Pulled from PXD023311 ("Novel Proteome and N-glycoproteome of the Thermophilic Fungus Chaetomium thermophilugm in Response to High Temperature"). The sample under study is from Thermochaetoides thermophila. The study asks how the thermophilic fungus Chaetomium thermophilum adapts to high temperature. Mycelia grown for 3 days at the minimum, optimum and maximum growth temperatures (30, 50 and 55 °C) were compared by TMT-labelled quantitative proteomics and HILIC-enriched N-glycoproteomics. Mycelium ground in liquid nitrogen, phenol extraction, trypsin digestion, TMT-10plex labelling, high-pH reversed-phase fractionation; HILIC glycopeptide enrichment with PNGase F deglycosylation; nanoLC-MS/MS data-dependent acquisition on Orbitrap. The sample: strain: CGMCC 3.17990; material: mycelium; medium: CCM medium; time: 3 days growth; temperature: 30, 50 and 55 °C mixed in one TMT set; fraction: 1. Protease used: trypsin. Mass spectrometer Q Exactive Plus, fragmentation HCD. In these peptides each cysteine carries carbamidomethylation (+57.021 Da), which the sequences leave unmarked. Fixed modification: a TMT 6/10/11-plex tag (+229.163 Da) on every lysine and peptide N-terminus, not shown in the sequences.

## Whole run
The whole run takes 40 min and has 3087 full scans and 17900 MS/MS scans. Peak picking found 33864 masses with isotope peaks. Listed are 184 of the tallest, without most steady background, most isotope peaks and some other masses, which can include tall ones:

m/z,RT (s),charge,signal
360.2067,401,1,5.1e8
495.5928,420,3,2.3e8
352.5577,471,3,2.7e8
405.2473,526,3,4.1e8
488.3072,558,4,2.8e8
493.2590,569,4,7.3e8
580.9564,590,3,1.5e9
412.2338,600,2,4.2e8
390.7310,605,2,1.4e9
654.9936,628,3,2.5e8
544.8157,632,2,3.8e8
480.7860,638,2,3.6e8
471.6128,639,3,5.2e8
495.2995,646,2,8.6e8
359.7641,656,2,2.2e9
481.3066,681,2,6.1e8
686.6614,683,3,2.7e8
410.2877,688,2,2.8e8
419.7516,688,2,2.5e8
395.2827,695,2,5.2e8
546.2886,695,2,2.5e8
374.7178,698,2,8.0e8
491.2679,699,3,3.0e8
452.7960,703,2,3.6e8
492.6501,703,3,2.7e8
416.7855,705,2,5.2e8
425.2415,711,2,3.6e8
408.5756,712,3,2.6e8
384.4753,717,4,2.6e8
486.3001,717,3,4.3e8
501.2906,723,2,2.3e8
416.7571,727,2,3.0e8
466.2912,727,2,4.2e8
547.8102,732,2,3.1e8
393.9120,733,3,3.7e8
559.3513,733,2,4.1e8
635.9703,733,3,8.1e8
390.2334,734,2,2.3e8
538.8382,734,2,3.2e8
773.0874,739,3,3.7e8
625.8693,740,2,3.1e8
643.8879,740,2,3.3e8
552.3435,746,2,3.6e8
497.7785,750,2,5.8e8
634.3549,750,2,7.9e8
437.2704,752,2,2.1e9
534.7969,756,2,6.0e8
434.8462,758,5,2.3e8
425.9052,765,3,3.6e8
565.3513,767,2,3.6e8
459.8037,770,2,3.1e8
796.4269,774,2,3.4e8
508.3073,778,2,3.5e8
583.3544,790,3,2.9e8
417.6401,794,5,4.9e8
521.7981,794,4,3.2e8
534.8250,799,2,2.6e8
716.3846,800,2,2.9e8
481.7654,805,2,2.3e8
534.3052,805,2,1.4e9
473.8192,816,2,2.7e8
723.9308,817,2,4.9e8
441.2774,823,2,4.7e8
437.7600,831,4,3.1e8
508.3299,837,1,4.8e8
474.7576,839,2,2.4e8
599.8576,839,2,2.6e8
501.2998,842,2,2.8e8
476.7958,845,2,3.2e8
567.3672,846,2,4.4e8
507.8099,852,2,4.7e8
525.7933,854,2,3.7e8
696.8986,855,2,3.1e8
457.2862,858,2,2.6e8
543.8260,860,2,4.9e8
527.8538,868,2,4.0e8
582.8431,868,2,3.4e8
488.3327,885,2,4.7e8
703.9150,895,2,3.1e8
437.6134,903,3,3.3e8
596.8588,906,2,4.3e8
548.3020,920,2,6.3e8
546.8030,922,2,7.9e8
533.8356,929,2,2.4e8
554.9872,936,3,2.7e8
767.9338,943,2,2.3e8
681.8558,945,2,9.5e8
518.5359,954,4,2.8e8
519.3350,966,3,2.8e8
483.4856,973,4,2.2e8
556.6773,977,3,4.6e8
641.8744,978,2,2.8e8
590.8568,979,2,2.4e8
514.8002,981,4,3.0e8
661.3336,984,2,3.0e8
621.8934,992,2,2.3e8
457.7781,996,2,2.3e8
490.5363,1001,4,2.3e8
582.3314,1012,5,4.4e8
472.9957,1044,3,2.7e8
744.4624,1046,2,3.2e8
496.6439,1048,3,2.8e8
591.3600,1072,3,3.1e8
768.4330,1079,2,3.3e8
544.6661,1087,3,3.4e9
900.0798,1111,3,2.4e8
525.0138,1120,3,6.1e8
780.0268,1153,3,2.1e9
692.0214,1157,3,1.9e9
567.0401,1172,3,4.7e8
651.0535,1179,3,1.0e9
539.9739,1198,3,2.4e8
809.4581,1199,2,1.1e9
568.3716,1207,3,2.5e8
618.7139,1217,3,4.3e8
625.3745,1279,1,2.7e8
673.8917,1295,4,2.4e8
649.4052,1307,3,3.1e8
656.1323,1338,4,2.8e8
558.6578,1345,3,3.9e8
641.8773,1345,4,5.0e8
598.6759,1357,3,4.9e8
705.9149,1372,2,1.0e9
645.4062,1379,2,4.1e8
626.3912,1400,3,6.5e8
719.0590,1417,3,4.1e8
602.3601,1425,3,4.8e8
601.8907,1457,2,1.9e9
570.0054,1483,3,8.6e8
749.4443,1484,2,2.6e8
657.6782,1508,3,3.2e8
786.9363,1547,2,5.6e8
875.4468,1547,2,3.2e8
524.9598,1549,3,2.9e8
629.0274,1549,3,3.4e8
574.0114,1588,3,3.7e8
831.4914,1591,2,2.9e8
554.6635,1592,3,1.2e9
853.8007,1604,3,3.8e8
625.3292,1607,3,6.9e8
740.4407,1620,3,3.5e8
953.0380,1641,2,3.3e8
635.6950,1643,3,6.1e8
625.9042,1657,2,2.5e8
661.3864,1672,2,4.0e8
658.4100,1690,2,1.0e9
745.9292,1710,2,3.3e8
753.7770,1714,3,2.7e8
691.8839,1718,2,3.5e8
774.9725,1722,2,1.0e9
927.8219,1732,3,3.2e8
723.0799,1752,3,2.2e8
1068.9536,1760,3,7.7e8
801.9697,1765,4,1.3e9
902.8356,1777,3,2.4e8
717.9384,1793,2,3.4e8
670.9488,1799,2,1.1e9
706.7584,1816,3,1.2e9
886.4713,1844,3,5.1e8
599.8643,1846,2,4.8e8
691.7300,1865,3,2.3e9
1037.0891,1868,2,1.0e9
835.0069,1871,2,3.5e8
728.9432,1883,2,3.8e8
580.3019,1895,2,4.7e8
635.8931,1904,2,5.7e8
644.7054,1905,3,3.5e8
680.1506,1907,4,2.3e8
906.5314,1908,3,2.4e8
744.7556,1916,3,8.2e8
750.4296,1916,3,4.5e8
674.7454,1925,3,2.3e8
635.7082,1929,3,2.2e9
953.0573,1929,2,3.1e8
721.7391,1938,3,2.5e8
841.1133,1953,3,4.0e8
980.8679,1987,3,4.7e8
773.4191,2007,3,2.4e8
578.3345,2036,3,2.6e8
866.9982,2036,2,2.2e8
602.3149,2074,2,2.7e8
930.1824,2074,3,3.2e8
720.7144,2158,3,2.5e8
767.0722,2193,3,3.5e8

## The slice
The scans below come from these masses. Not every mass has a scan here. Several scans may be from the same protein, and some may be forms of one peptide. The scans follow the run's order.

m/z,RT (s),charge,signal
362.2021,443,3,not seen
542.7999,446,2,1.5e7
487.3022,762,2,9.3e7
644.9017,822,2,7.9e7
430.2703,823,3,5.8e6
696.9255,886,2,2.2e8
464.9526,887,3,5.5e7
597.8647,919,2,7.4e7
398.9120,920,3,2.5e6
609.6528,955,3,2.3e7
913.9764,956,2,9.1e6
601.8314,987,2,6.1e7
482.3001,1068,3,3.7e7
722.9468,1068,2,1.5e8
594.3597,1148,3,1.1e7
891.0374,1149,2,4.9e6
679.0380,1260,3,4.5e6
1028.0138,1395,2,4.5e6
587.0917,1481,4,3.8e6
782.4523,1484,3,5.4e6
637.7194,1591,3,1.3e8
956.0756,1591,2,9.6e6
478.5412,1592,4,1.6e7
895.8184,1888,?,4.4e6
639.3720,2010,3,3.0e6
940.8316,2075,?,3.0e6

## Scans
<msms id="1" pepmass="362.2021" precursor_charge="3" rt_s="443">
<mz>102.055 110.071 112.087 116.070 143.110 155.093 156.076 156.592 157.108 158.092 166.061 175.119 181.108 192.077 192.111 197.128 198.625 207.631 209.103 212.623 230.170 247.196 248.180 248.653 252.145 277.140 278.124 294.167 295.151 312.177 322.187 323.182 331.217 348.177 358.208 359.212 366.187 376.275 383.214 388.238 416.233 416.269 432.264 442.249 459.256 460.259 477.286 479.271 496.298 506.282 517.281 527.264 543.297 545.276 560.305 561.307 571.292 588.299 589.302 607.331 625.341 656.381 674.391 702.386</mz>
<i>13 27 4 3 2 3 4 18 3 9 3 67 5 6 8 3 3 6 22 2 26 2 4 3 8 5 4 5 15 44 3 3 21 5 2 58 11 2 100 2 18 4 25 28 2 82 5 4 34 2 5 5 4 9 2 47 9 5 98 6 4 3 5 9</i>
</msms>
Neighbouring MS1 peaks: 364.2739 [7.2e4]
Potential peptides: {"ETELAHR": "very high"}
Source protein: Gamma-butyrobetaine hydroxylase-like protein (CTHT_0019990, G0S378, Chaetomium thermophilum)
Assignments: imm E = 102.06, imm H = 110.07, imm R-NH3 = 112.09, y2++ = 156.59, y1-H2O = 157.11, y1-NH3 = 158.09, y1 = 175.12, int AH-CO = 181.11, y3++ = 192.11, int AH = 209.10, tag ion = 230.17, y4++ = 248.65, y2-H2O = 294.17, y2-NH3 = 295.15, y2 = 312.18, int LAH = 322.19, a1 = 331.22, b1 = 359.21, y3-NH3 = 366.19, y3 = 383.21, a2 = 432.26, b2-H2O = 442.25, b2 = 460.26, y4-NH3 = 479.27, y4 = 496.30, a3 = 561.31, b3-H2O = 571.29, b3 = 589.30, y5-H2O = 607.33, y5 = 625.34, a4 = 674.39, b4 = 702.39

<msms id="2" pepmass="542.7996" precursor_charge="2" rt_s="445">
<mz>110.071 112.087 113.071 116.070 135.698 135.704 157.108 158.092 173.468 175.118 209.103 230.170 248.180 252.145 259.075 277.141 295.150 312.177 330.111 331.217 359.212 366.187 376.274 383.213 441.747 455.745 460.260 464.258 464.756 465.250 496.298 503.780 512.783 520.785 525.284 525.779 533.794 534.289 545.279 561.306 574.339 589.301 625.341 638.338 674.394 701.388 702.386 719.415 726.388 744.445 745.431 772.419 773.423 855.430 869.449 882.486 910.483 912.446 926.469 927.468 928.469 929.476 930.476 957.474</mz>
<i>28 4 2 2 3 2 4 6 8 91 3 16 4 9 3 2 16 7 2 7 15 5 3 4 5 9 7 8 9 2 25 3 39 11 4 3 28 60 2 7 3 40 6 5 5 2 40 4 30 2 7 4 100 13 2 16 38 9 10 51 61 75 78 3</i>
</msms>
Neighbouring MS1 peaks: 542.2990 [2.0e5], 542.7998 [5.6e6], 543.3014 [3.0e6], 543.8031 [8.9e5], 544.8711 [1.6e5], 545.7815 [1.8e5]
Same neutral mass as scan 1, at another charge and at about the same time. Recurring here: that scan's b2, b3, b4, y1, y2, y3, y4 and y5.
Potential peptides: {"ETELAHR": "very high"}
Source protein: Gamma-butyrobetaine hydroxylase-like protein (CTHT_0019990, G0S378, Chaetomium thermophilum)
Assignments: imm H = 110.07, imm R-NH3 = 112.09, y1-H2O = 157.11, y1-NH3 = 158.09, y1 = 175.12, int AH = 209.10, tag ion = 230.17, y2-NH3 = 295.15, y2 = 312.18, a1 = 331.22, b1 = 359.21, y3-NH3 = 366.19, y3 = 383.21, b6++ = 455.75, b2 = 460.26, y4 = 496.30, parent-H2O++ = 533.79, parent-NH3++ = 534.29, a3 = 561.31, b3 = 589.30, y5 = 625.34, a4 = 674.39, b4 = 702.39, y6 = 726.39, a5 = 745.43, b5 = 773.42, a6 = 882.49, b6 = 910.48

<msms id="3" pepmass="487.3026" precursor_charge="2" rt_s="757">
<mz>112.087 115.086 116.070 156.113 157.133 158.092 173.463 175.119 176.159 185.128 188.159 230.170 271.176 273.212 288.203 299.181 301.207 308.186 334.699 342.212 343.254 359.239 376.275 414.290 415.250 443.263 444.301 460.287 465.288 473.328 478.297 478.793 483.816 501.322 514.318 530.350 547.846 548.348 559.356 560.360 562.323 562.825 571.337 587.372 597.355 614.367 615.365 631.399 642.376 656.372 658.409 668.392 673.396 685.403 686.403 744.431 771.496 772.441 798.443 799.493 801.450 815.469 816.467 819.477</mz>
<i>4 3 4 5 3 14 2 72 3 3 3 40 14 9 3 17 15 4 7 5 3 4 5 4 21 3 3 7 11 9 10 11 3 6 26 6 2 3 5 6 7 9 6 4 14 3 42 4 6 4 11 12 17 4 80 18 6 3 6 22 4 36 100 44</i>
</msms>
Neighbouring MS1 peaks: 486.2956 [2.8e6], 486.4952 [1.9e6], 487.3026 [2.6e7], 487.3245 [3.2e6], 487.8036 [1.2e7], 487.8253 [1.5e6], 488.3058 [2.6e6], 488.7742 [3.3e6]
Potential peptides: {"ANVTALR": "very high"}
Source protein: T-complex protein 1 subunit gamma (CTHT_0002430, G0RZC0, Chaetomium thermophilum)
Assignments: imm R-NH3 = 112.09, int AL-CO = 157.13, y1-NH3 = 158.09, y1 = 175.12, int AL = 185.13, tag ion = 230.17, y2-NH3 = 271.18, a1 = 273.21, y2 = 288.20, b1 = 301.21, y3-NH3 = 342.21, y3 = 359.24, b2 = 415.25, y4-NH3 = 443.26, y4 = 460.29, parent-H2O++ = 478.30, parent-NH3++ = 478.79, b3 = 514.32, y5 = 559.36, a4 = 587.37, b4-H2O = 597.36, b4 = 615.37, y6-NH3 = 656.37, a5 = 658.41, b5-H2O = 668.39, y6 = 673.40, b5 = 686.40, a6 = 771.50, b6 = 799.49

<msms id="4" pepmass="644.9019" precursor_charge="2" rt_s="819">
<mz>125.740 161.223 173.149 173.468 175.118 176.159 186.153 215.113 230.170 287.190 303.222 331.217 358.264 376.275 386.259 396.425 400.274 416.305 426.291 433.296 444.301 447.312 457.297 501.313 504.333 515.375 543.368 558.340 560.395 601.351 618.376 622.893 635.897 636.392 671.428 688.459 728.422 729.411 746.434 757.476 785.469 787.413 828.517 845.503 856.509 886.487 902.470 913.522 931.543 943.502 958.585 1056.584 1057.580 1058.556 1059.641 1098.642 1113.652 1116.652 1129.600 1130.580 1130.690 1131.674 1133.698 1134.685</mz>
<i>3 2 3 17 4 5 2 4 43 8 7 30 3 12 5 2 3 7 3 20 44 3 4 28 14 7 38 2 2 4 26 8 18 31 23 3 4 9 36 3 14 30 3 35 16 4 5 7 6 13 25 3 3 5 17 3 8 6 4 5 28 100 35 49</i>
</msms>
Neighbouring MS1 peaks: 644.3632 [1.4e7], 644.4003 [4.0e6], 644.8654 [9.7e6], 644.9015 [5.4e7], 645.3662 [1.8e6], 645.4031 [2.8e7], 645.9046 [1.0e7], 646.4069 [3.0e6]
Potential peptides: {"TLVQNAGK": "very high"}
Source protein: T-complex protein 1 subunit gamma (CTHT_0002430, G0RZC0, Chaetomium thermophilum)
Assignments: tag ion = 230.17, a1 = 303.22, b1 = 331.22, y1-H2O = 358.26, y1 = 376.28, a2 = 416.31, b2-H2O = 426.29, y2 = 433.30, b2 = 444.30, y3 = 504.33, a3 = 515.38, b3 = 543.37, y4-NH3 = 601.35, y4 = 618.38, parent-H2O++ = 635.90, parent-NH3++ = 636.39, b4 = 671.43, y5-NH3 = 729.41, y5 = 746.43, a5 = 757.48, b5 = 785.47, a6 = 828.52, y6 = 845.50, b6 = 856.51, b7 = 913.52, y7 = 958.59
Probable co-eluting peptide: GVATNDVGIGR, 2+, precursor 644.36. Ions: y1 = 175.12, b2 = 386.26, b3 = 457.30, y5 = 501.31, b4 = 558.34, b6 = 787.41, y9 = 902.47, b8 = 943.50, b9 = 1056.58

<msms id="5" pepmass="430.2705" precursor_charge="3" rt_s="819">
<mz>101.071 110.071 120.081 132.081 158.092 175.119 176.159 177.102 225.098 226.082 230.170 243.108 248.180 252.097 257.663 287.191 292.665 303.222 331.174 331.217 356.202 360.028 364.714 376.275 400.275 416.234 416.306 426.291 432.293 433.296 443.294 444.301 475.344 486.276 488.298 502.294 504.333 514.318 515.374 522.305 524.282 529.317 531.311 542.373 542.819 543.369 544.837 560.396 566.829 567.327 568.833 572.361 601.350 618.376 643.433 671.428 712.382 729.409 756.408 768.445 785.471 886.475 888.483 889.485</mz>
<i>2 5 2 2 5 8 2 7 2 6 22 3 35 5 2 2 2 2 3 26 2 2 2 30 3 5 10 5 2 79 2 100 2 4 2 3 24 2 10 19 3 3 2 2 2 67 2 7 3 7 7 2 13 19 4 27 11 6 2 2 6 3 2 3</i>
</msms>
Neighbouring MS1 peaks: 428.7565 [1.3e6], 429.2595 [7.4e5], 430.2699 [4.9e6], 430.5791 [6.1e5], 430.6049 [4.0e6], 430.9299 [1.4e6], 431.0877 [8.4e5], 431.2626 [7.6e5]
Same neutral mass as scan 4, in a different charge state and at about the same time. The peaks in common include that scan's b2, b3, b4, b5, y1, y2, y3 and y4.
Potential peptides: {"TLVQNAGK": "very high"}
Source protein: T-complex protein 1 subunit gamma (CTHT_0002430, G0RZC0, Chaetomium thermophilum)
Assignments: imm Q = 101.07, tag ion = 230.17, int QN = 243.11, a1 = 303.22, b1 = 331.22, y1 = 376.28, a2 = 416.31, b2-H2O = 426.29, y2 = 433.30, b2 = 444.30, y3 = 504.33, a3 = 515.37, b3 = 543.37, y4-NH3 = 601.35, y4 = 618.38, a4 = 643.43, b4 = 671.43, y5-NH3 = 729.41, b5-NH3 = 768.45, b5 = 785.47

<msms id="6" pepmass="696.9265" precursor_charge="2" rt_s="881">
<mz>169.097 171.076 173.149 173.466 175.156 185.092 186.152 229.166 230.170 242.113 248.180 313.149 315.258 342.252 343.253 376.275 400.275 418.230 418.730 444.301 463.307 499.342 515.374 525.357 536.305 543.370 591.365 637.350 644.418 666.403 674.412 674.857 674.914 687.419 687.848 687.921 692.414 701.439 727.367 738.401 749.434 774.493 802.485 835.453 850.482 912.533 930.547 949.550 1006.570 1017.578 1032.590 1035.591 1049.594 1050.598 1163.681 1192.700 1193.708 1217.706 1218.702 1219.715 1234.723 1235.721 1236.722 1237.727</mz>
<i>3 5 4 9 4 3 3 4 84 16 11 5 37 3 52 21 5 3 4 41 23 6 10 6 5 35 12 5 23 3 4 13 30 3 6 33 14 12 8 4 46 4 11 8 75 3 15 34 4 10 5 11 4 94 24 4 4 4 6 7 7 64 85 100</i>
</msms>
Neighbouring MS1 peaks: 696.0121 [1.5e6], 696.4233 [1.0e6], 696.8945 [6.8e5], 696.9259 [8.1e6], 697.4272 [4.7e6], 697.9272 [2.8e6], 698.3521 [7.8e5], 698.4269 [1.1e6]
Potential peptides: {"ITVTGTQSK": "very high"}
Source protein: Uncharacterized protein (CTHT_0003710, G0RZP6, Chaetomium thermophilum)
Assignments: tag ion = 230.17, a1 = 315.26, b1 = 343.25, y1 = 376.28, b2 = 444.30, y2 = 463.31, a3 = 515.37, b3-H2O = 525.36, b3 = 543.37, y3 = 591.37, b4 = 644.42, parent-H2O++ = 687.92, y4 = 692.41, b5 = 701.44, y5 = 749.43, a6 = 774.49, b6 = 802.49, y6 = 850.48, b7-H2O = 912.53, b7 = 930.55, y7 = 949.55, b8 = 1017.58, y8-H2O = 1032.59, y8 = 1050.60

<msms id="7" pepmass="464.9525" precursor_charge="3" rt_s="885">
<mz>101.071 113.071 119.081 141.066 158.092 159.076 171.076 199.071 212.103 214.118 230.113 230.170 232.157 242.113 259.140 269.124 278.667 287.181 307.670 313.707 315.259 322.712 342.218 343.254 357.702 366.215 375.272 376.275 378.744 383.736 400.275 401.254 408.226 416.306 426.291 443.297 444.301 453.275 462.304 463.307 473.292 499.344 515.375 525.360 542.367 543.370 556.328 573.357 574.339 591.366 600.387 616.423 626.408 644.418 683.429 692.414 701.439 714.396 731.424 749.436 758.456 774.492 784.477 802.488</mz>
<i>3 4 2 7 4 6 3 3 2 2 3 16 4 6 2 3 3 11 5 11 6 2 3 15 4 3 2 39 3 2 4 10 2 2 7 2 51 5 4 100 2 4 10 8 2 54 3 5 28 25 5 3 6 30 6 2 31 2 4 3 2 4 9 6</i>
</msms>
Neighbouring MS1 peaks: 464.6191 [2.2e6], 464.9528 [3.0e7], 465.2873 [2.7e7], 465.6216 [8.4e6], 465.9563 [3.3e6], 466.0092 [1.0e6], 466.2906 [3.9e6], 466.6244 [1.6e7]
Same neutral mass as scan 6, at another charge and at about the same time. Shared peaks include that scan's b4, b5, b6, y1, y2, y3, y4 and y5.
Potential peptides: {"ITVTGTQSK": "very high"}
Source protein: Uncharacterized protein (CTHT_0003710, G0RZP6, Chaetomium thermophilum)
Assignments: imm Q = 101.07, int TG-H2O = 141.07, int TG = 159.08, int TQ-H2O = 212.10, int TQ = 230.11, tag ion = 230.17, y2++ = 232.16, y3-H2O++ = 287.18, a1 = 315.26, b1 = 343.25, y5-H2O++ = 366.22, y1 = 376.28, a2 = 416.31, b2-H2O = 426.29, b2 = 444.30, y2 = 463.31, a3 = 515.38, b3-H2O = 525.36, b3 = 543.37, y3-H2O = 573.36, y3-NH3 = 574.34, y3 = 591.37, a4 = 616.42, b4-H2O = 626.41, b4 = 644.42, b5-H2O = 683.43, y4 = 692.41, b5 = 701.44, y5-H2O = 731.42, y5 = 749.44, a6 = 774.49, b6-H2O = 784.48, b6 = 802.49

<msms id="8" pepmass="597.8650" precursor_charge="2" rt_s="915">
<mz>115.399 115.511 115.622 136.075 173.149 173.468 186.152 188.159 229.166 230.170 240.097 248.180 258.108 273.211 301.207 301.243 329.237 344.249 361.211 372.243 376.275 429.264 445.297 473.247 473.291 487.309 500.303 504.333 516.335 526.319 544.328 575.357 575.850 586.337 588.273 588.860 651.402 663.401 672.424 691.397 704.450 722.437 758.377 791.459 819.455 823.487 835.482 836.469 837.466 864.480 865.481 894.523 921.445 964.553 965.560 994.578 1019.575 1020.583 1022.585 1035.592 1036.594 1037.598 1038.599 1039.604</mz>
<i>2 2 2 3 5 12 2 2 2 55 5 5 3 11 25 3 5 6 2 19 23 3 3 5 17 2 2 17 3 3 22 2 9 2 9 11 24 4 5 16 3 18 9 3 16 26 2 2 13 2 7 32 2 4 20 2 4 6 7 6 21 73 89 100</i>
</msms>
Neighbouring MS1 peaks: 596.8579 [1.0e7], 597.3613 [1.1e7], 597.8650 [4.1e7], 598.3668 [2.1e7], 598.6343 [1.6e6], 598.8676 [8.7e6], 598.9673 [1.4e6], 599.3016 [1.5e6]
Potential peptides: {"AATAFQK": "very high"}
Source protein: Gamma-butyrobetaine hydroxylase-like protein (CTHT_0019990, G0S378, Chaetomium thermophilum)
Assignments: tag ion = 230.17, a1 = 273.21, b1 = 301.21, a2 = 344.25, b2 = 372.24, y1 = 376.28, a3 = 445.30, b3 = 473.29, y2-NH3 = 487.31, y2 = 504.33, a4 = 516.34, b4-H2O = 526.32, b4 = 544.33, parent-H2O++ = 588.86, y3 = 651.40, a5 = 663.40, b5 = 691.40, y4 = 722.44, a6 = 791.46, b6 = 819.46, y5 = 823.49, y6 = 894.52

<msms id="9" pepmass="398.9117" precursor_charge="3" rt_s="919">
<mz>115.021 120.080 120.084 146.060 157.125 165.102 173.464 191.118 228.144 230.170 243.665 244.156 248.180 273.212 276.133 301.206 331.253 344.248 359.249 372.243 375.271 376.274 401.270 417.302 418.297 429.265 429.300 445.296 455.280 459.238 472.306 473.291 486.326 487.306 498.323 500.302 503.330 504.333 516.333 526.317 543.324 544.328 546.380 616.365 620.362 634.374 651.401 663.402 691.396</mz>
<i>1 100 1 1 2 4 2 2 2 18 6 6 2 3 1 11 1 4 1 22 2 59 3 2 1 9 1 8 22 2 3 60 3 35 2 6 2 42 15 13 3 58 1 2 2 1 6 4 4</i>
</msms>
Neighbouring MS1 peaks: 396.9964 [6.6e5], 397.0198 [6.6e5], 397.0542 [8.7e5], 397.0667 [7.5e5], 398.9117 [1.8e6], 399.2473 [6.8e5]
Same neutral mass as scan 8, at another charge and at about the same time. Recurring here: scan 8's b1, b2, b3, b4, b5, y1, y2 and y3.
Potential peptides: {"AATAFQK": "very high"}
Source protein: Gamma-butyrobetaine hydroxylase-like protein (CTHT_0019990, G0S378, Chaetomium thermophilum)
Assignments: imm F = 120.08, tag ion = 230.17, y2-NH3++ = 244.16, a1 = 273.21, int FQ = 276.13, b1 = 301.21, a2 = 344.25, y1-NH3 = 359.25, b2 = 372.24, y1 = 376.27, a3 = 445.30, b3-H2O = 455.28, b3 = 473.29, y2-H2O = 486.33, y2-NH3 = 487.31, y2 = 504.33, a4 = 516.33, b4-H2O = 526.32, b4 = 544.33, y3-NH3 = 634.37, y3 = 651.40, a5 = 663.40, b5 = 691.40

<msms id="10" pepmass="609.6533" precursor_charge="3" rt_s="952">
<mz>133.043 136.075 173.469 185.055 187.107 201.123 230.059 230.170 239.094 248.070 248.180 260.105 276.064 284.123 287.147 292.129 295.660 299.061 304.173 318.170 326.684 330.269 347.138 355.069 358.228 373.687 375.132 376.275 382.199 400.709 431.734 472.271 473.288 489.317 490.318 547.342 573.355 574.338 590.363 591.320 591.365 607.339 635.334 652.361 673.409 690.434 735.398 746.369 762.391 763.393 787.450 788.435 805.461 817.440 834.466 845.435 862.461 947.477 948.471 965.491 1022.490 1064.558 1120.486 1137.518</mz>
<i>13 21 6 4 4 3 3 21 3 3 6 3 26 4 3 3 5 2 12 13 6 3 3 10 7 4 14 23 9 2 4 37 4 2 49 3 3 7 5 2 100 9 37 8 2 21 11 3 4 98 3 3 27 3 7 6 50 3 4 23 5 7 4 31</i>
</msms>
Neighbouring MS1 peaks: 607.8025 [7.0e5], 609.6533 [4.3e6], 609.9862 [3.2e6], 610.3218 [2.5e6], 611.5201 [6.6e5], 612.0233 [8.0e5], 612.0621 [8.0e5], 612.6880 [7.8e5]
Potential peptides: {"QNYQVCDVTNK": "very high"}
Source protein: Uncharacterized protein (CTHT_0055120, G0SBX3, Chaetomium thermophilum)
Assignments: imm C(cam) = 133.04, imm Y = 136.08, int VT = 201.12, tag ion = 230.17, int CD-CO = 248.07, int VC = 260.11, int CD = 276.06, int YQ = 292.13, b1 = 358.23, int VCD = 375.13, y1 = 376.28, b2 = 472.27, y2-NH3 = 473.29, y2 = 490.32, y3-H2O = 573.36, y3-NH3 = 574.34, y3 = 591.37, a3 = 607.34, b3 = 635.33, y4-NH3 = 673.41, y4 = 690.43, a4 = 735.40, b4-NH3 = 746.37, b4 = 763.39, y5-H2O = 787.45, y5-NH3 = 788.44, y5 = 805.46, a5 = 834.47, b5-NH3 = 845.44, b5 = 862.46, y6-H2O = 947.48, y6-NH3 = 948.47, y6 = 965.49, b6 = 1022.49, y7 = 1064.56, b7-NH3 = 1120.49, b7 = 1137.52

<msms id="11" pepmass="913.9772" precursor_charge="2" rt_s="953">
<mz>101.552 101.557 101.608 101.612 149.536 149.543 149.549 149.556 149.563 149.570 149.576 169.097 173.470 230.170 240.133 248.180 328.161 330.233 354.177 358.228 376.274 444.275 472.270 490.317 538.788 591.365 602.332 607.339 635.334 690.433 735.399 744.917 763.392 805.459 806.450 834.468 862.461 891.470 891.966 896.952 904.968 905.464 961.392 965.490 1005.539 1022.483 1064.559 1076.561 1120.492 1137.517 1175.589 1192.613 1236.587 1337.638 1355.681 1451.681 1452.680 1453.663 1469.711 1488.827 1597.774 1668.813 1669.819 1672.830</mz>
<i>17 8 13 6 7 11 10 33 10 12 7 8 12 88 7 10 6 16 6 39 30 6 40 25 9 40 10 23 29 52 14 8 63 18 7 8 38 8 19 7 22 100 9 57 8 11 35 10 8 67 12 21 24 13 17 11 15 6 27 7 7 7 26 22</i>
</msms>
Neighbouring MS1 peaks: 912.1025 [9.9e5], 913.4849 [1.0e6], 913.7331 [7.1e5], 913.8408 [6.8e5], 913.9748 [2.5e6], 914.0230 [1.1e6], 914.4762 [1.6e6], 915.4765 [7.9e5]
Same neutral mass as scan 10, in a different charge state and at about the same time. The peaks in common include that scan's b7, y1, y2, y3, y4, y5, y6 and y7.
Potential peptides: {"QNYQVCDVTNK": "very high"}
Source protein: Uncharacterized protein (CTHT_0055120, G0SBX3, Chaetomium thermophilum)
Assignments: tag ion = 230.17, a1 = 330.23, b1 = 358.23, y1 = 376.27, a2 = 444.28, b2 = 472.27, y2 = 490.32, y3 = 591.37, a3 = 607.34, b3 = 635.33, y4 = 690.43, a4 = 735.40, b4 = 763.39, y5 = 805.46, a5 = 834.47, b5 = 862.46, parent-H2O++ = 904.97, parent-NH3++ = 905.46, y6 = 965.49, b6 = 1022.48, y7 = 1064.56, b7-NH3 = 1120.49, b7 = 1137.52, y8-NH3 = 1175.59, y8 = 1192.61, b8 = 1236.59, b9 = 1337.64, y9 = 1355.68, b10 = 1451.68, b10 M+1 = 1452.68, y10 = 1469.71

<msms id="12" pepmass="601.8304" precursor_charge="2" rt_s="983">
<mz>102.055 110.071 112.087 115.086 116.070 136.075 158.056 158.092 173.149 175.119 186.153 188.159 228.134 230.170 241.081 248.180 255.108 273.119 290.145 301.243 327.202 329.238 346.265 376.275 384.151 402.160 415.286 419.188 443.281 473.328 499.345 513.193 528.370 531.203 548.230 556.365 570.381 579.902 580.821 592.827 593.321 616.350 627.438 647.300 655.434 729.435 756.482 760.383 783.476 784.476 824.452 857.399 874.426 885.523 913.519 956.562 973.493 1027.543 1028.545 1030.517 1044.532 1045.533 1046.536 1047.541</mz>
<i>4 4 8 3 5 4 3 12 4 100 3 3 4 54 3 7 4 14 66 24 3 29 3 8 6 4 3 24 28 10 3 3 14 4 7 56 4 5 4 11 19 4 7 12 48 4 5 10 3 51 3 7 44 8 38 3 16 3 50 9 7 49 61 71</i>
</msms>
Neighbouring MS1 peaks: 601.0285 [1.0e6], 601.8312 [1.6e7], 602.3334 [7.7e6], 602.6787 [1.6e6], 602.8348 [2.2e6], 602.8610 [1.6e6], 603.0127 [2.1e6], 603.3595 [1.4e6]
Potential peptides: {"VNLVEEDR": "very high"}
Source protein: Gamma-butyrobetaine hydroxylase-like protein (CTHT_0019990, G0S378, Chaetomium thermophilum)
Assignments: imm E = 102.06, imm R-NH3 = 112.09, y1-NH3 = 158.09, y1 = 175.12, int NL = 228.13, tag ion = 230.17, y2-NH3 = 273.12, y2 = 290.15, a1 = 301.24, int NLV = 327.20, b1 = 329.24, y3-NH3 = 402.16, a2 = 415.29, y3 = 419.19, b2 = 443.28, a3 = 528.37, y4-NH3 = 531.20, y4 = 548.23, b3 = 556.37, parent-H2O++ = 592.83, parent-NH3++ = 593.32, a4 = 627.44, y5 = 647.30, b4 = 655.43, a5 = 756.48, y6 = 760.38, b5 = 784.48, y7-NH3 = 857.40, y7 = 874.43, a6 = 885.52, b6 = 913.52, b7 = 1028.55

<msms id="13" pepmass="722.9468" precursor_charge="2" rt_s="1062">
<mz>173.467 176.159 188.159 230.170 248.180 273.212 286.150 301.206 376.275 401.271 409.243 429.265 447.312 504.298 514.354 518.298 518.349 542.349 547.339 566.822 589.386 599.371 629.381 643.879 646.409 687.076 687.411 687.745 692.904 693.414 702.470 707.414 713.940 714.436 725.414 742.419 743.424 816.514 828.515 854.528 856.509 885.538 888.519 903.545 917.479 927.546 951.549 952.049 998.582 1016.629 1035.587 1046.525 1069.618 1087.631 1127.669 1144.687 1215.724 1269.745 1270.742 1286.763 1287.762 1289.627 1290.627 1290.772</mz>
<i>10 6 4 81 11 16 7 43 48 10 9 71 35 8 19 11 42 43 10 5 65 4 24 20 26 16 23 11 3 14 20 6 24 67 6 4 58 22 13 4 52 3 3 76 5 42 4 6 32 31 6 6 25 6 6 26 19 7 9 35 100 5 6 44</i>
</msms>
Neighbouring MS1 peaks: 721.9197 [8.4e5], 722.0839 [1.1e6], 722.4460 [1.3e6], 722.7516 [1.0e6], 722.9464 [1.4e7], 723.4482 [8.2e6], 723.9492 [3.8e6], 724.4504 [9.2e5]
Potential peptides: {"AQISNIAAAK": "very high"}
Source protein: T-complex protein 1 subunit gamma (CTHT_0002430, G0RZC0, Chaetomium thermophilum)
Assignments: tag ion = 230.17, a1 = 273.21, b1 = 301.21, y1 = 376.28, a2 = 401.27, b2 = 429.27, y2 = 447.31, a3 = 514.35, y3 = 518.35, b3 = 542.35, y4 = 589.39, b4 = 629.38, y5 = 702.47, parent-H2O++ = 713.94, parent-NH3++ = 714.44, b5-H2O = 725.41, b5 = 743.42, y6 = 816.51, a6 = 828.52, b6 = 856.51, y7-H2O = 885.54, y7 = 903.55, b7 = 927.55, b8 = 998.58, y8 = 1016.63, b9 = 1069.62, y9-NH3 = 1127.67, y9 = 1144.69

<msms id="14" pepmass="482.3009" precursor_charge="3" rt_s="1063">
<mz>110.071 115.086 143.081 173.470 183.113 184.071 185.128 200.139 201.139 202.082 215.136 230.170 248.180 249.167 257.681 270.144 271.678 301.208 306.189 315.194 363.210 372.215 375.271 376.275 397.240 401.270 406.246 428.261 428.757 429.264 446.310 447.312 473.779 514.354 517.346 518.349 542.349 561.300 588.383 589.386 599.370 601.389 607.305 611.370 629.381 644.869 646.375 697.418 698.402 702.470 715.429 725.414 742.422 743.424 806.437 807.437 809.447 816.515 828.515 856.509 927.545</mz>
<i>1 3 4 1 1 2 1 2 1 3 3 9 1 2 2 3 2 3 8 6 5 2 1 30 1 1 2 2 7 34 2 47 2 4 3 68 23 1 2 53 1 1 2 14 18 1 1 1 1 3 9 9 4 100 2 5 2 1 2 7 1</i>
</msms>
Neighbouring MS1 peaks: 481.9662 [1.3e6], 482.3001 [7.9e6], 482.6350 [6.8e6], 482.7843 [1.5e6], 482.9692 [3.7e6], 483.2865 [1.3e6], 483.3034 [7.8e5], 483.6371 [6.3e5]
Same neutral mass as scan 13, at another charge and at about the same time. The peaks in common include that scan's b6, b7, y1, y2, y3, y4, y5 and y6.
Potential peptides: {"AQISNIAAAK": "very high"}
Source protein: T-complex protein 1 subunit gamma (CTHT_0002430, G0RZC0, Chaetomium thermophilum)
Assignments: int AA-CO = 115.09, int AA = 143.08, int SN-H2O = 184.07, int IA = 185.13, int SN = 202.08, tag ion = 230.17, b1 = 301.21, y1 = 376.28, a2 = 401.27, b2 = 429.26, y2 = 447.31, a3 = 514.35, y3 = 518.35, b3 = 542.35, y4 = 589.39, a4 = 601.39, b4-H2O = 611.37, b4 = 629.38, y5 = 702.47, a5 = 715.43, b5-H2O = 725.41, b5 = 743.42, y6 = 816.52, a6 = 828.52, b6 = 856.51, b7 = 927.55

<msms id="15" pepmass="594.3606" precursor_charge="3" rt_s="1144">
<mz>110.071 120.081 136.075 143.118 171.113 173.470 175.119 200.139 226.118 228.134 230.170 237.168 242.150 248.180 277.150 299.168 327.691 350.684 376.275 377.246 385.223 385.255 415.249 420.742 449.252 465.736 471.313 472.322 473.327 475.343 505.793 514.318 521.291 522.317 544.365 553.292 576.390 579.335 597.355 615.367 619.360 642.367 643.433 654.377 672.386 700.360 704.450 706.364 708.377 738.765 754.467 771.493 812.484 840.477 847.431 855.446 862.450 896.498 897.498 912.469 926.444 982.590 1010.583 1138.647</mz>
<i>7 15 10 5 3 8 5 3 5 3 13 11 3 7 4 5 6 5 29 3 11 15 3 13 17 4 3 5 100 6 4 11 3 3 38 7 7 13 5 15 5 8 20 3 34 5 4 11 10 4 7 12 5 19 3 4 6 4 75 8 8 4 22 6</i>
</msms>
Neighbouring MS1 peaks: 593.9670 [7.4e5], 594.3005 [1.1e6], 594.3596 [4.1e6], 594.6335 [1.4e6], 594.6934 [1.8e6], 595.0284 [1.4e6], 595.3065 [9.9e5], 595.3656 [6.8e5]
Potential peptides: {"ANVTGPAGIQVAPK": "very high"}
Source protein: ARF GTPase activator-like protein (CTHT_0044160, G0S912, Chaetomium thermophilum)
Assignments: int GI-CO = 143.12, int GI = 171.11, int QV-CO = 200.14, int GPA = 226.12, int QV = 228.13, tag ion = 230.17, y2++ = 237.17, int IQ = 242.15, int GIQ = 299.17, y1 = 376.28, b2 = 415.25, y2 = 473.33, b3 = 514.32, y3 = 544.37, b4-H2O = 597.36, b4 = 615.37, y4 = 643.43, b5-H2O = 654.38, b5 = 672.39, y5-NH3 = 754.47, y5 = 771.49, a7 = 812.48, b7 = 840.48, b8 = 897.50, a9 = 982.59, b9 = 1010.58, b10 = 1138.65
Probable co-eluting peptide: IM[Oxidation]TDYGFEGHPLR, 3+, precursor 594.30. Ions: y1 = 175.12, y3 = 385.26, y4 = 522.32, y5 = 579.34, b4 = 706.36, y6 = 708.38, y7 = 855.45, y8 = 912.47, b6 = 926.44

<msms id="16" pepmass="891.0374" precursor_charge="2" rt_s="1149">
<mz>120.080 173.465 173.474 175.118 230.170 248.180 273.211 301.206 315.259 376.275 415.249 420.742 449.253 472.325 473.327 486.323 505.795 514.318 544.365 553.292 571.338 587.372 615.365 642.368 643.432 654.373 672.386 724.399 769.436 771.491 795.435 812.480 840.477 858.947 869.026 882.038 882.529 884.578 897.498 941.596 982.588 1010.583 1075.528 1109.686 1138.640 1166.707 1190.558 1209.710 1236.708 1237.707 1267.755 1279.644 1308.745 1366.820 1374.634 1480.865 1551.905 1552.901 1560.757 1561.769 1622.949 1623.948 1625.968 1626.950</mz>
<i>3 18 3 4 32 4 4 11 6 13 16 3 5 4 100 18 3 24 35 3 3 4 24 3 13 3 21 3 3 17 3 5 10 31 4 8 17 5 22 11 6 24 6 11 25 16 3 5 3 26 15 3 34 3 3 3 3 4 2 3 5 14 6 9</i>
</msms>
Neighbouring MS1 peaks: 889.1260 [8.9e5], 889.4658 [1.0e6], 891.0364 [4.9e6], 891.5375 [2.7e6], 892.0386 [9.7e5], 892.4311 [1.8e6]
Same neutral mass as scan 15, in a different charge state and at about the same time. The peaks in common include that scan's b8, b9, b10, y1, y2, y3, y4 and y5.
Potential peptides: {"ANVTGPAGIQVAPK": "very high"}
Source protein: ARF GTPase activator-like protein (CTHT_0044160, G0S912, Chaetomium thermophilum)
Assignments: tag ion = 230.17, a1 = 273.21, b1 = 301.21, y1 = 376.28, b2 = 415.25, y2 = 473.33, a3 = 486.32, b3 = 514.32, y3 = 544.37, a4 = 587.37, b4 = 615.37, y4 = 643.43, b5-H2O = 654.37, b5 = 672.39, b6 = 769.44, y5 = 771.49, a7 = 812.48, b7 = 840.48, parent-H2O++ = 882.04, parent-NH3++ = 882.53, y6 = 884.58, b8 = 897.50, y7 = 941.60, a9 = 982.59, b9 = 1010.58, y9 = 1109.69, b10 = 1138.64, y10 = 1166.71, a11 = 1209.71, b11 = 1237.71, y11 = 1267.76, b12 = 1308.75, y12 = 1366.82, y13 = 1480.87

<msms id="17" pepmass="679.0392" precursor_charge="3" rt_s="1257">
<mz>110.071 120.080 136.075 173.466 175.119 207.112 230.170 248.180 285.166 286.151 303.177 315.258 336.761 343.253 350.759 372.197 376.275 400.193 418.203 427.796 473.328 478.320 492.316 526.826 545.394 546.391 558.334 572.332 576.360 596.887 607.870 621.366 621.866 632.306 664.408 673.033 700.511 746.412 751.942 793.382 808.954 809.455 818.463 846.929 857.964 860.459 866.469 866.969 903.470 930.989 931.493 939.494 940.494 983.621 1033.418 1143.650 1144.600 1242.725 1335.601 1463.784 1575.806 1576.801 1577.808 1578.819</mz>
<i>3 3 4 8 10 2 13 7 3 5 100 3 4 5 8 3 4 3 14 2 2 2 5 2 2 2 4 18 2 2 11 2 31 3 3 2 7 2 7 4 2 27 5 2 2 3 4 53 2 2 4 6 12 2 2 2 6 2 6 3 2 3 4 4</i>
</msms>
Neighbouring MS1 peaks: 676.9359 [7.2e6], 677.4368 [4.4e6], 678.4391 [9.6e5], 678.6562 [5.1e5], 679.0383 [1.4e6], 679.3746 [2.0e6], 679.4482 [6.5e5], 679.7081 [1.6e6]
Potential peptides: {"LKPGECVIFDN[Deamidated]QR": "very high"}
Source protein: Gamma-butyrobetaine hydroxylase-like protein (CTHT_0019990, G0S378, Chaetomium thermophilum)
Assignments: imm F = 120.08, y1 = 175.12, tag ion = 230.17, y2-H2O = 285.17, y2-NH3 = 286.15, y2 = 303.18, a1 = 315.26, b1 = 343.25, b2++ = 350.76, y3-H2O = 400.19, y3 = 418.20, b4++ = 427.80, b5++ = 492.32, b6++ = 572.33, b7++ = 621.87, parent-H2O+++ = 673.03, b2 = 700.51, b9++ = 751.94, y6 = 793.38, b10++ = 809.46, y12++ = 846.93, b11-H2O++ = 857.96, b11++ = 866.97, b5 = 983.62, b6 = 1143.65, b7 = 1242.73, y11 = 1335.60

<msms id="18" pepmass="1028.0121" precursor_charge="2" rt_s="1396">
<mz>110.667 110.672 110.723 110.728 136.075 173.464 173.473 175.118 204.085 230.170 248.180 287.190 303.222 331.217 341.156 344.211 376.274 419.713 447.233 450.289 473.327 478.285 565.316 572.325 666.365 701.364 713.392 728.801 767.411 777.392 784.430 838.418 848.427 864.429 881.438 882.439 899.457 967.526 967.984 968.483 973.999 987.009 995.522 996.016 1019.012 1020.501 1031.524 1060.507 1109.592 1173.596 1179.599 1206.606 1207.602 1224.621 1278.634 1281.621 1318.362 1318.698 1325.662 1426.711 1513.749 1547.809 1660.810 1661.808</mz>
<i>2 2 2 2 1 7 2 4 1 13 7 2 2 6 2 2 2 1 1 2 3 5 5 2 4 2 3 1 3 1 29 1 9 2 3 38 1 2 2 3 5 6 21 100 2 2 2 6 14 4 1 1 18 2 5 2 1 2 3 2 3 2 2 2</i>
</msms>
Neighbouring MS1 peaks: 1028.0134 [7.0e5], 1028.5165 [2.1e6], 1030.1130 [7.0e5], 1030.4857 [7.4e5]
Potential peptides: {"TFSTTDLPDAPSIM[Oxidation]SAR": "very high"}
Source protein: Gamma-butyrobetaine hydroxylase-like protein (CTHT_0019990, G0S378, Chaetomium thermophilum)
Assignments: y1 = 175.12, tag ion = 230.17, a1 = 303.22, b1 = 331.22, a2 = 450.29, b2 = 478.29, b3 = 565.32, b4 = 666.37, y7-CH4SO = 713.39, b5 = 767.41, y7 = 777.39, y8-CH4SO = 784.43, y8 = 848.43, b6-H2O = 864.43, b6 = 882.44, y9-CH4SO = 899.46, a7 = 967.53, b7 = 995.52, parent-CH4SO++ = 996.02, parent-H2O++ = 1019.01, y10 = 1060.51, y11-CH4SO = 1109.59, y11 = 1173.60, a9 = 1179.60, b9 = 1207.60, y12-CH4SO = 1224.62, b10 = 1278.63, y13-CH4SO = 1325.66, y14-CH4SO = 1426.71, y15-CH4SO = 1513.75, y16-CH4SO = 1660.81, y16-CH4SO M+1 = 1661.81

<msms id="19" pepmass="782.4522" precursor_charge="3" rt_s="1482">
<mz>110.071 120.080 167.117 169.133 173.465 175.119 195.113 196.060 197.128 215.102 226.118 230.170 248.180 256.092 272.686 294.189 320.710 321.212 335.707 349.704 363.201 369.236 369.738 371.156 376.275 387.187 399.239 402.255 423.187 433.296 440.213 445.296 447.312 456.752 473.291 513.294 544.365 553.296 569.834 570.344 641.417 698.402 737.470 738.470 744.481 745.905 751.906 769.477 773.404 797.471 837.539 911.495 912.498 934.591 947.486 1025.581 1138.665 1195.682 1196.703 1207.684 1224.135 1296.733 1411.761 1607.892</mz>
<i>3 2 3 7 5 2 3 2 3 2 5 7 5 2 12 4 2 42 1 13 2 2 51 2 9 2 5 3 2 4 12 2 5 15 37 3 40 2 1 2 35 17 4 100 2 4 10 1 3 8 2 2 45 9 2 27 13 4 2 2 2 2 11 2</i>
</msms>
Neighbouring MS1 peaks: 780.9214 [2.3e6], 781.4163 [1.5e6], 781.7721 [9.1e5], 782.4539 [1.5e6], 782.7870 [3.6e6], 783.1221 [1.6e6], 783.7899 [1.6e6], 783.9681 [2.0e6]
Potential peptides: {"TAAPQVDLIGTDPVPPPAK": "very high"}
Source protein: ARF GTPase activator-like protein (CTHT_0044160, G0S912, Chaetomium thermophilum)
Assignments: int PP-CO = 167.12, int PV-CO = 169.13, int PP = 195.11, int PV = 197.13, int VD = 215.10, int PQ = 226.12, tag ion = 230.17, y3++ = 272.69, y4++ = 321.21, int PPPA = 363.20, y5++ = 369.74, int GTDP = 371.16, y1 = 376.28, int IGTD = 387.19, b2 = 402.26, int PQVD = 440.21, a3 = 445.30, y2 = 447.31, b3 = 473.29, y3 = 544.37, int PQVDL = 553.30, b4 = 570.34, y4 = 641.42, b5 = 698.40, y5 = 738.47, a6 = 769.48, b6 = 797.47, y6 = 837.54, b7 = 912.50, y7 = 934.59, b8 = 1025.58, b9 = 1138.67, b10 = 1195.68, y10 = 1207.68, b11 = 1296.73, b12 = 1411.76, b14 = 1607.89

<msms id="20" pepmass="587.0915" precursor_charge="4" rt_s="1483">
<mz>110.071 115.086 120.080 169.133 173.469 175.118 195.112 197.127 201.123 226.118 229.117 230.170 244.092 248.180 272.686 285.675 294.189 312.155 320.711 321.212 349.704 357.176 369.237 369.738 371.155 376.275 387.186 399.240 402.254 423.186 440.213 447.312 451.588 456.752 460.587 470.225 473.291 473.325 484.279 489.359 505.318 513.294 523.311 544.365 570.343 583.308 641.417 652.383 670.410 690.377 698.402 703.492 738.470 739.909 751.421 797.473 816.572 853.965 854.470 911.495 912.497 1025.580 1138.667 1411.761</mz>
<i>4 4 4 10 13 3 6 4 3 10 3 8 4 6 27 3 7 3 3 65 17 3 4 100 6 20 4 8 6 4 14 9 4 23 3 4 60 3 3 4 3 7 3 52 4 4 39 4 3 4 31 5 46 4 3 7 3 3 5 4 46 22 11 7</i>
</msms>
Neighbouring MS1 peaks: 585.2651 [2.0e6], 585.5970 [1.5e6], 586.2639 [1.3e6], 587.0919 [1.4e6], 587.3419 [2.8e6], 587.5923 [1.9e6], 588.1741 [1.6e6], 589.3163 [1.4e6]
Same neutral mass as scan 19, in a different charge state and at about the same time. Recurring here: scan 19's y1, y2, y3, y3++, y4, y4++, y5 and y5++.
Potential peptides: {"TAAPQVDLIGTDPVPPPAK": "very high"}
Source protein: ARF GTPase activator-like protein (CTHT_0044160, G0S912, Chaetomium thermophilum)
Assignments: int PV-CO = 169.13, int PP = 195.11, int PV = 197.13, int DL-CO = 201.12, int PQ = 226.12, int DL = 229.12, tag ion = 230.17, y3++ = 272.69, int DPV = 312.16, y4++ = 321.21, y5++ = 369.74, int GTDP = 371.16, y1 = 376.28, int IGTD = 387.19, b2 = 402.25, int PQVD = 440.21, y2 = 447.31, b3 = 473.29, y3 = 544.37, b4 = 570.34, y4 = 641.42, a5 = 670.41, b5 = 698.40, y5 = 738.47, b6 = 797.47, b7 = 912.50, b8 = 1025.58, b9 = 1138.67, b12 = 1411.76

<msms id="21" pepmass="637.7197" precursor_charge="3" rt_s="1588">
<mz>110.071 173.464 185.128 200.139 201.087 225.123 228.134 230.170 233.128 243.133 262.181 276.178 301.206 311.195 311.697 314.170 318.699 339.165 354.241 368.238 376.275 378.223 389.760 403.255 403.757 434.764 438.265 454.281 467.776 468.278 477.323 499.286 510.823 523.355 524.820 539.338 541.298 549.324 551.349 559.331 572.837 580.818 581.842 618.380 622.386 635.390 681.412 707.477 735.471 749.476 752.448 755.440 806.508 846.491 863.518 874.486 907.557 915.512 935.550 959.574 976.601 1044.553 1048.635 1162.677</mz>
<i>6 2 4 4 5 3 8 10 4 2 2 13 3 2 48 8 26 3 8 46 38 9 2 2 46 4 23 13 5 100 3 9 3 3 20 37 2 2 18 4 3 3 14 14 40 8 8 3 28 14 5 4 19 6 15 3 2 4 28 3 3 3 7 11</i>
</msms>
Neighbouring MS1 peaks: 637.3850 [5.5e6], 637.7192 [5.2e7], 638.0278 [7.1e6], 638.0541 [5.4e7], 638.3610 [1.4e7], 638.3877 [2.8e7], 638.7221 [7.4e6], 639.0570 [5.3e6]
Potential peptides: {"AHIALAELNLPYK": "very high"}
Source protein: Glutathione S-transferase-like protein (CTHT_0011210, G0S0T9, Chaetomium thermophilum)
Assignments: imm H = 110.07, int IA = 185.13, int LN-CO = 200.14, int AE = 201.09, int EL-H2O = 225.12, int LN = 228.13, tag ion = 230.17, int EL = 243.13, b3++ = 276.18, b1 = 301.21, b4++ = 311.70, int LAE = 314.17, y3++ = 318.70, b5++ = 368.24, y1 = 376.28, b6++ = 403.76, b2 = 438.27, b7++ = 468.28, a3 = 523.36, b8++ = 524.82, y2 = 539.34, b3 = 551.35, b9-H2O++ = 572.84, b9++ = 581.84, y3-H2O = 618.38, b4 = 622.39, a5 = 707.48, b5 = 735.47, y4 = 749.48, b6 = 806.51, y5-NH3 = 846.49, y5 = 863.52, a7 = 907.56, b7 = 935.55, y6-NH3 = 959.57, y6 = 976.60, b8 = 1048.64, b9 = 1162.68

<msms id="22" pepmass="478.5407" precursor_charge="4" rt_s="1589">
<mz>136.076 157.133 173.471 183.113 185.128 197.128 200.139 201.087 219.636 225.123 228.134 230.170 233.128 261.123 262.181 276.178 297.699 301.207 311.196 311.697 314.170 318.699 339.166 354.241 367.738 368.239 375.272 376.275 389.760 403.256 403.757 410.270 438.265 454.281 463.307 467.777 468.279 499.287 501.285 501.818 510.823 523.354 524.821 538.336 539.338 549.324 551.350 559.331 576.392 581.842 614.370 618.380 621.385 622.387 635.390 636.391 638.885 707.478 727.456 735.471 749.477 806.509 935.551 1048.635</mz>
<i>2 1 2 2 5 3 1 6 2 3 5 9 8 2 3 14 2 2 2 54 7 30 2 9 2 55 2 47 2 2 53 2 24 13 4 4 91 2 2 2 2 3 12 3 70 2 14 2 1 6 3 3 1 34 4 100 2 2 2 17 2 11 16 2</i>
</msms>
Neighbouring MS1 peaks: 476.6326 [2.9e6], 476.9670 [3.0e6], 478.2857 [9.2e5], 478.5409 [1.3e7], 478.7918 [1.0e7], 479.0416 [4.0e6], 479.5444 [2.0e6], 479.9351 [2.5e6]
The same neutral mass as scan 21, in a different charge state and at about the same time. Shared peaks include scan 21's b7++, b8, b8++, b9++, y1, y2, y3++ and y4.
Potential peptides: {"AHIALAELNLPYK": "very high"}
Source protein: Glutathione S-transferase-like protein (CTHT_0011210, G0S0T9, Chaetomium thermophilum)
Assignments: imm Y = 136.08, int IA-CO = 157.13, int IA = 185.13, int LN-CO = 200.14, int AE = 201.09, b2++ = 219.64, int LN = 228.13, tag ion = 230.17, int PY-CO = 233.13, int PY = 261.12, b3++ = 276.18, b1 = 301.21, b4++ = 311.70, int LAE = 314.17, y3++ = 318.70, b5++ = 368.24, y1 = 376.28, b6++ = 403.76, a2 = 410.27, b2 = 438.27, b7++ = 468.28, a3 = 523.35, b8++ = 524.82, y2 = 539.34, b3 = 551.35, b9++ = 581.84, y3-H2O = 618.38, b4 = 622.39, y3 = 636.39, a5 = 707.48, b5 = 735.47, y4 = 749.48, b6 = 806.51, b7 = 935.55, b8 = 1048.64
Probable co-eluting peptide: EAALLELSK, 3+, precursor 477.96. Ions: y2 = 463.31, b3 = 501.29, y3 = 576.39, b4 = 614.37, b5 = 727.46

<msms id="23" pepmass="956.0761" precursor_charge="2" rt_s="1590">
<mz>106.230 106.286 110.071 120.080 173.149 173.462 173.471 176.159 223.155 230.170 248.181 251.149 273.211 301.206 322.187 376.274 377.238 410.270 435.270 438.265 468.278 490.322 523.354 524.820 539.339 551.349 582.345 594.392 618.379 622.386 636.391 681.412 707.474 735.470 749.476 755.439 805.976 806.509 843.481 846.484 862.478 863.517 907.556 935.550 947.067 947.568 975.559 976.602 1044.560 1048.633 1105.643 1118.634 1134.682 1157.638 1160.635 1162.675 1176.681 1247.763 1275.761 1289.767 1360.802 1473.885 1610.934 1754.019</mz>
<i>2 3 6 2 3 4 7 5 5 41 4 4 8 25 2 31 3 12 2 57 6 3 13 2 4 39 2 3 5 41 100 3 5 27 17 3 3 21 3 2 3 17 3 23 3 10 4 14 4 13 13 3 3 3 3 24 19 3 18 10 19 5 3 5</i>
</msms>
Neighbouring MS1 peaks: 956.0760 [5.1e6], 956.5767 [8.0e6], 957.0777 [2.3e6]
Same neutral mass as scan 21, in a different charge state and at about the same time. Recurring here: scan 21's b8, b8++, b9, y1, y2, y4, y5 and y6.
Potential peptides: {"AHIALAELNLPYK": "very high"}
Source protein: Glutathione S-transferase-like protein (CTHT_0011210, G0S0T9, Chaetomium thermophilum)
Assignments: imm H = 110.07, int HI-CO = 223.16, tag ion = 230.17, int HI = 251.15, a1 = 273.21, b1 = 301.21, int HIA = 322.19, y1 = 376.27, a2 = 410.27, int HIAL = 435.27, b2 = 438.27, b7++ = 468.28, a3 = 523.35, b8++ = 524.82, y2 = 539.34, b3 = 551.35, a4 = 594.39, y3-H2O = 618.38, b4 = 622.39, y3 = 636.39, a5 = 707.47, b5 = 735.47, y4 = 749.48, y12++ = 805.98, b6 = 806.51, y5-NH3 = 846.48, y5 = 863.52, a7 = 907.56, b7 = 935.55, parent-H2O++ = 947.07, parent-NH3++ = 947.57, y6 = 976.60, b8 = 1048.63, y7 = 1105.64, a9 = 1134.68, b9 = 1162.68, y8 = 1176.68, a10 = 1247.76, b10 = 1275.76, y9 = 1289.77, y10 = 1360.80, y11 = 1473.89, y12 = 1610.93

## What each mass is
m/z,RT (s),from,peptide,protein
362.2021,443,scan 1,ETELAHR,Gamma-butyrobetaine hydroxylase-like protein (G0S378)
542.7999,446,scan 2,ETELAHR,Gamma-butyrobetaine hydroxylase-like protein (G0S378)
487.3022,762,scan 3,ANVTALR,T-complex protein 1 subunit gamma (G0RZC0)
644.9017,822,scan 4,TLVQNAGK,T-complex protein 1 subunit gamma (G0RZC0)
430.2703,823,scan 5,TLVQNAGK,T-complex protein 1 subunit gamma (G0RZC0)
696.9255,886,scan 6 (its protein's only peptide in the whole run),ITVTGTQSK,Uncharacterized protein (G0RZP6) (rests on one peptide)
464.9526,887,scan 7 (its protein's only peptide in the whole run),ITVTGTQSK,Uncharacterized protein (G0RZP6) (rests on one peptide)
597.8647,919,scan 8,AATAFQK,Gamma-butyrobetaine hydroxylase-like protein (G0S378)
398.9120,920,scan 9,AATAFQK,Gamma-butyrobetaine hydroxylase-like protein (G0S378)
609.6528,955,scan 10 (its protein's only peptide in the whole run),QNYQVCDVTNK,Uncharacterized protein (G0SBX3) (rests on one peptide)
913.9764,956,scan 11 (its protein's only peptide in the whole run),QNYQVCDVTNK,Uncharacterized protein (G0SBX3) (rests on one peptide)
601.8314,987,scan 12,VNLVEEDR,Gamma-butyrobetaine hydroxylase-like protein (G0S378)
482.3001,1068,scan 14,AQISNIAAAK,T-complex protein 1 subunit gamma (G0RZC0)
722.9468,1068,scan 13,AQISNIAAAK,T-complex protein 1 subunit gamma (G0RZC0)
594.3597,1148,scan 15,ANVTGPAGIQVAPK,ARF GTPase activator-like protein (G0S912)
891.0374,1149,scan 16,ANVTGPAGIQVAPK,ARF GTPase activator-like protein (G0S912)
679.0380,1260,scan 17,LKPGECVIFDN[Deamidated]QR,Gamma-butyrobetaine hydroxylase-like protein (G0S378)
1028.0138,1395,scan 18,TFSTTDLPDAPSIM[Oxidation]SAR,Gamma-butyrobetaine hydroxylase-like protein (G0S378)
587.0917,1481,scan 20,TAAPQVDLIGTDPVPPPAK,ARF GTPase activator-like protein (G0S912)
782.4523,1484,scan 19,TAAPQVDLIGTDPVPPPAK,ARF GTPase activator-like protein (G0S912)
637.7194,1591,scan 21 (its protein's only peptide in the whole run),AHIALAELNLPYK,Glutathione S-transferase-like protein (G0S0T9) (rests on one peptide)
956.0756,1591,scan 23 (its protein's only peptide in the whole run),AHIALAELNLPYK,Glutathione S-transferase-like protein (G0S0T9) (rests on one peptide)
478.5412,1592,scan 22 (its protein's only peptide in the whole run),AHIALAELNLPYK,Glutathione S-transferase-like protein (G0S0T9) (rests on one peptide)
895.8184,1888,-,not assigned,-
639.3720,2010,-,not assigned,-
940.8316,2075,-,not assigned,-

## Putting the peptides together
- Scans 1, 2, 8, 9, 12, 17 and 18: 5 peptides of Gamma-butyrobetaine hydroxylase-like protein (CTHT_0019990, G0S378, Chaetomium thermophilum). These scans cover residues 194-210, 468-474, 487-499, 530-536 and 570-577 of its 617 residues.
- Scans 3, 4, 5, 13 and 14: 3 peptides of T-complex protein 1 subunit gamma (CTHT_0002430, G0RZC0, Chaetomium thermophilum). These scans cover residues 44-53, 329-335 and 472-479 of its 562 residues.
- Scans 15, 16, 19 and 20: 2 peptides of ARF GTPase activator-like protein (CTHT_0044160, G0S912, Chaetomium thermophilum). These scans cover residues 171-189 and 200-213 of its 586 residues.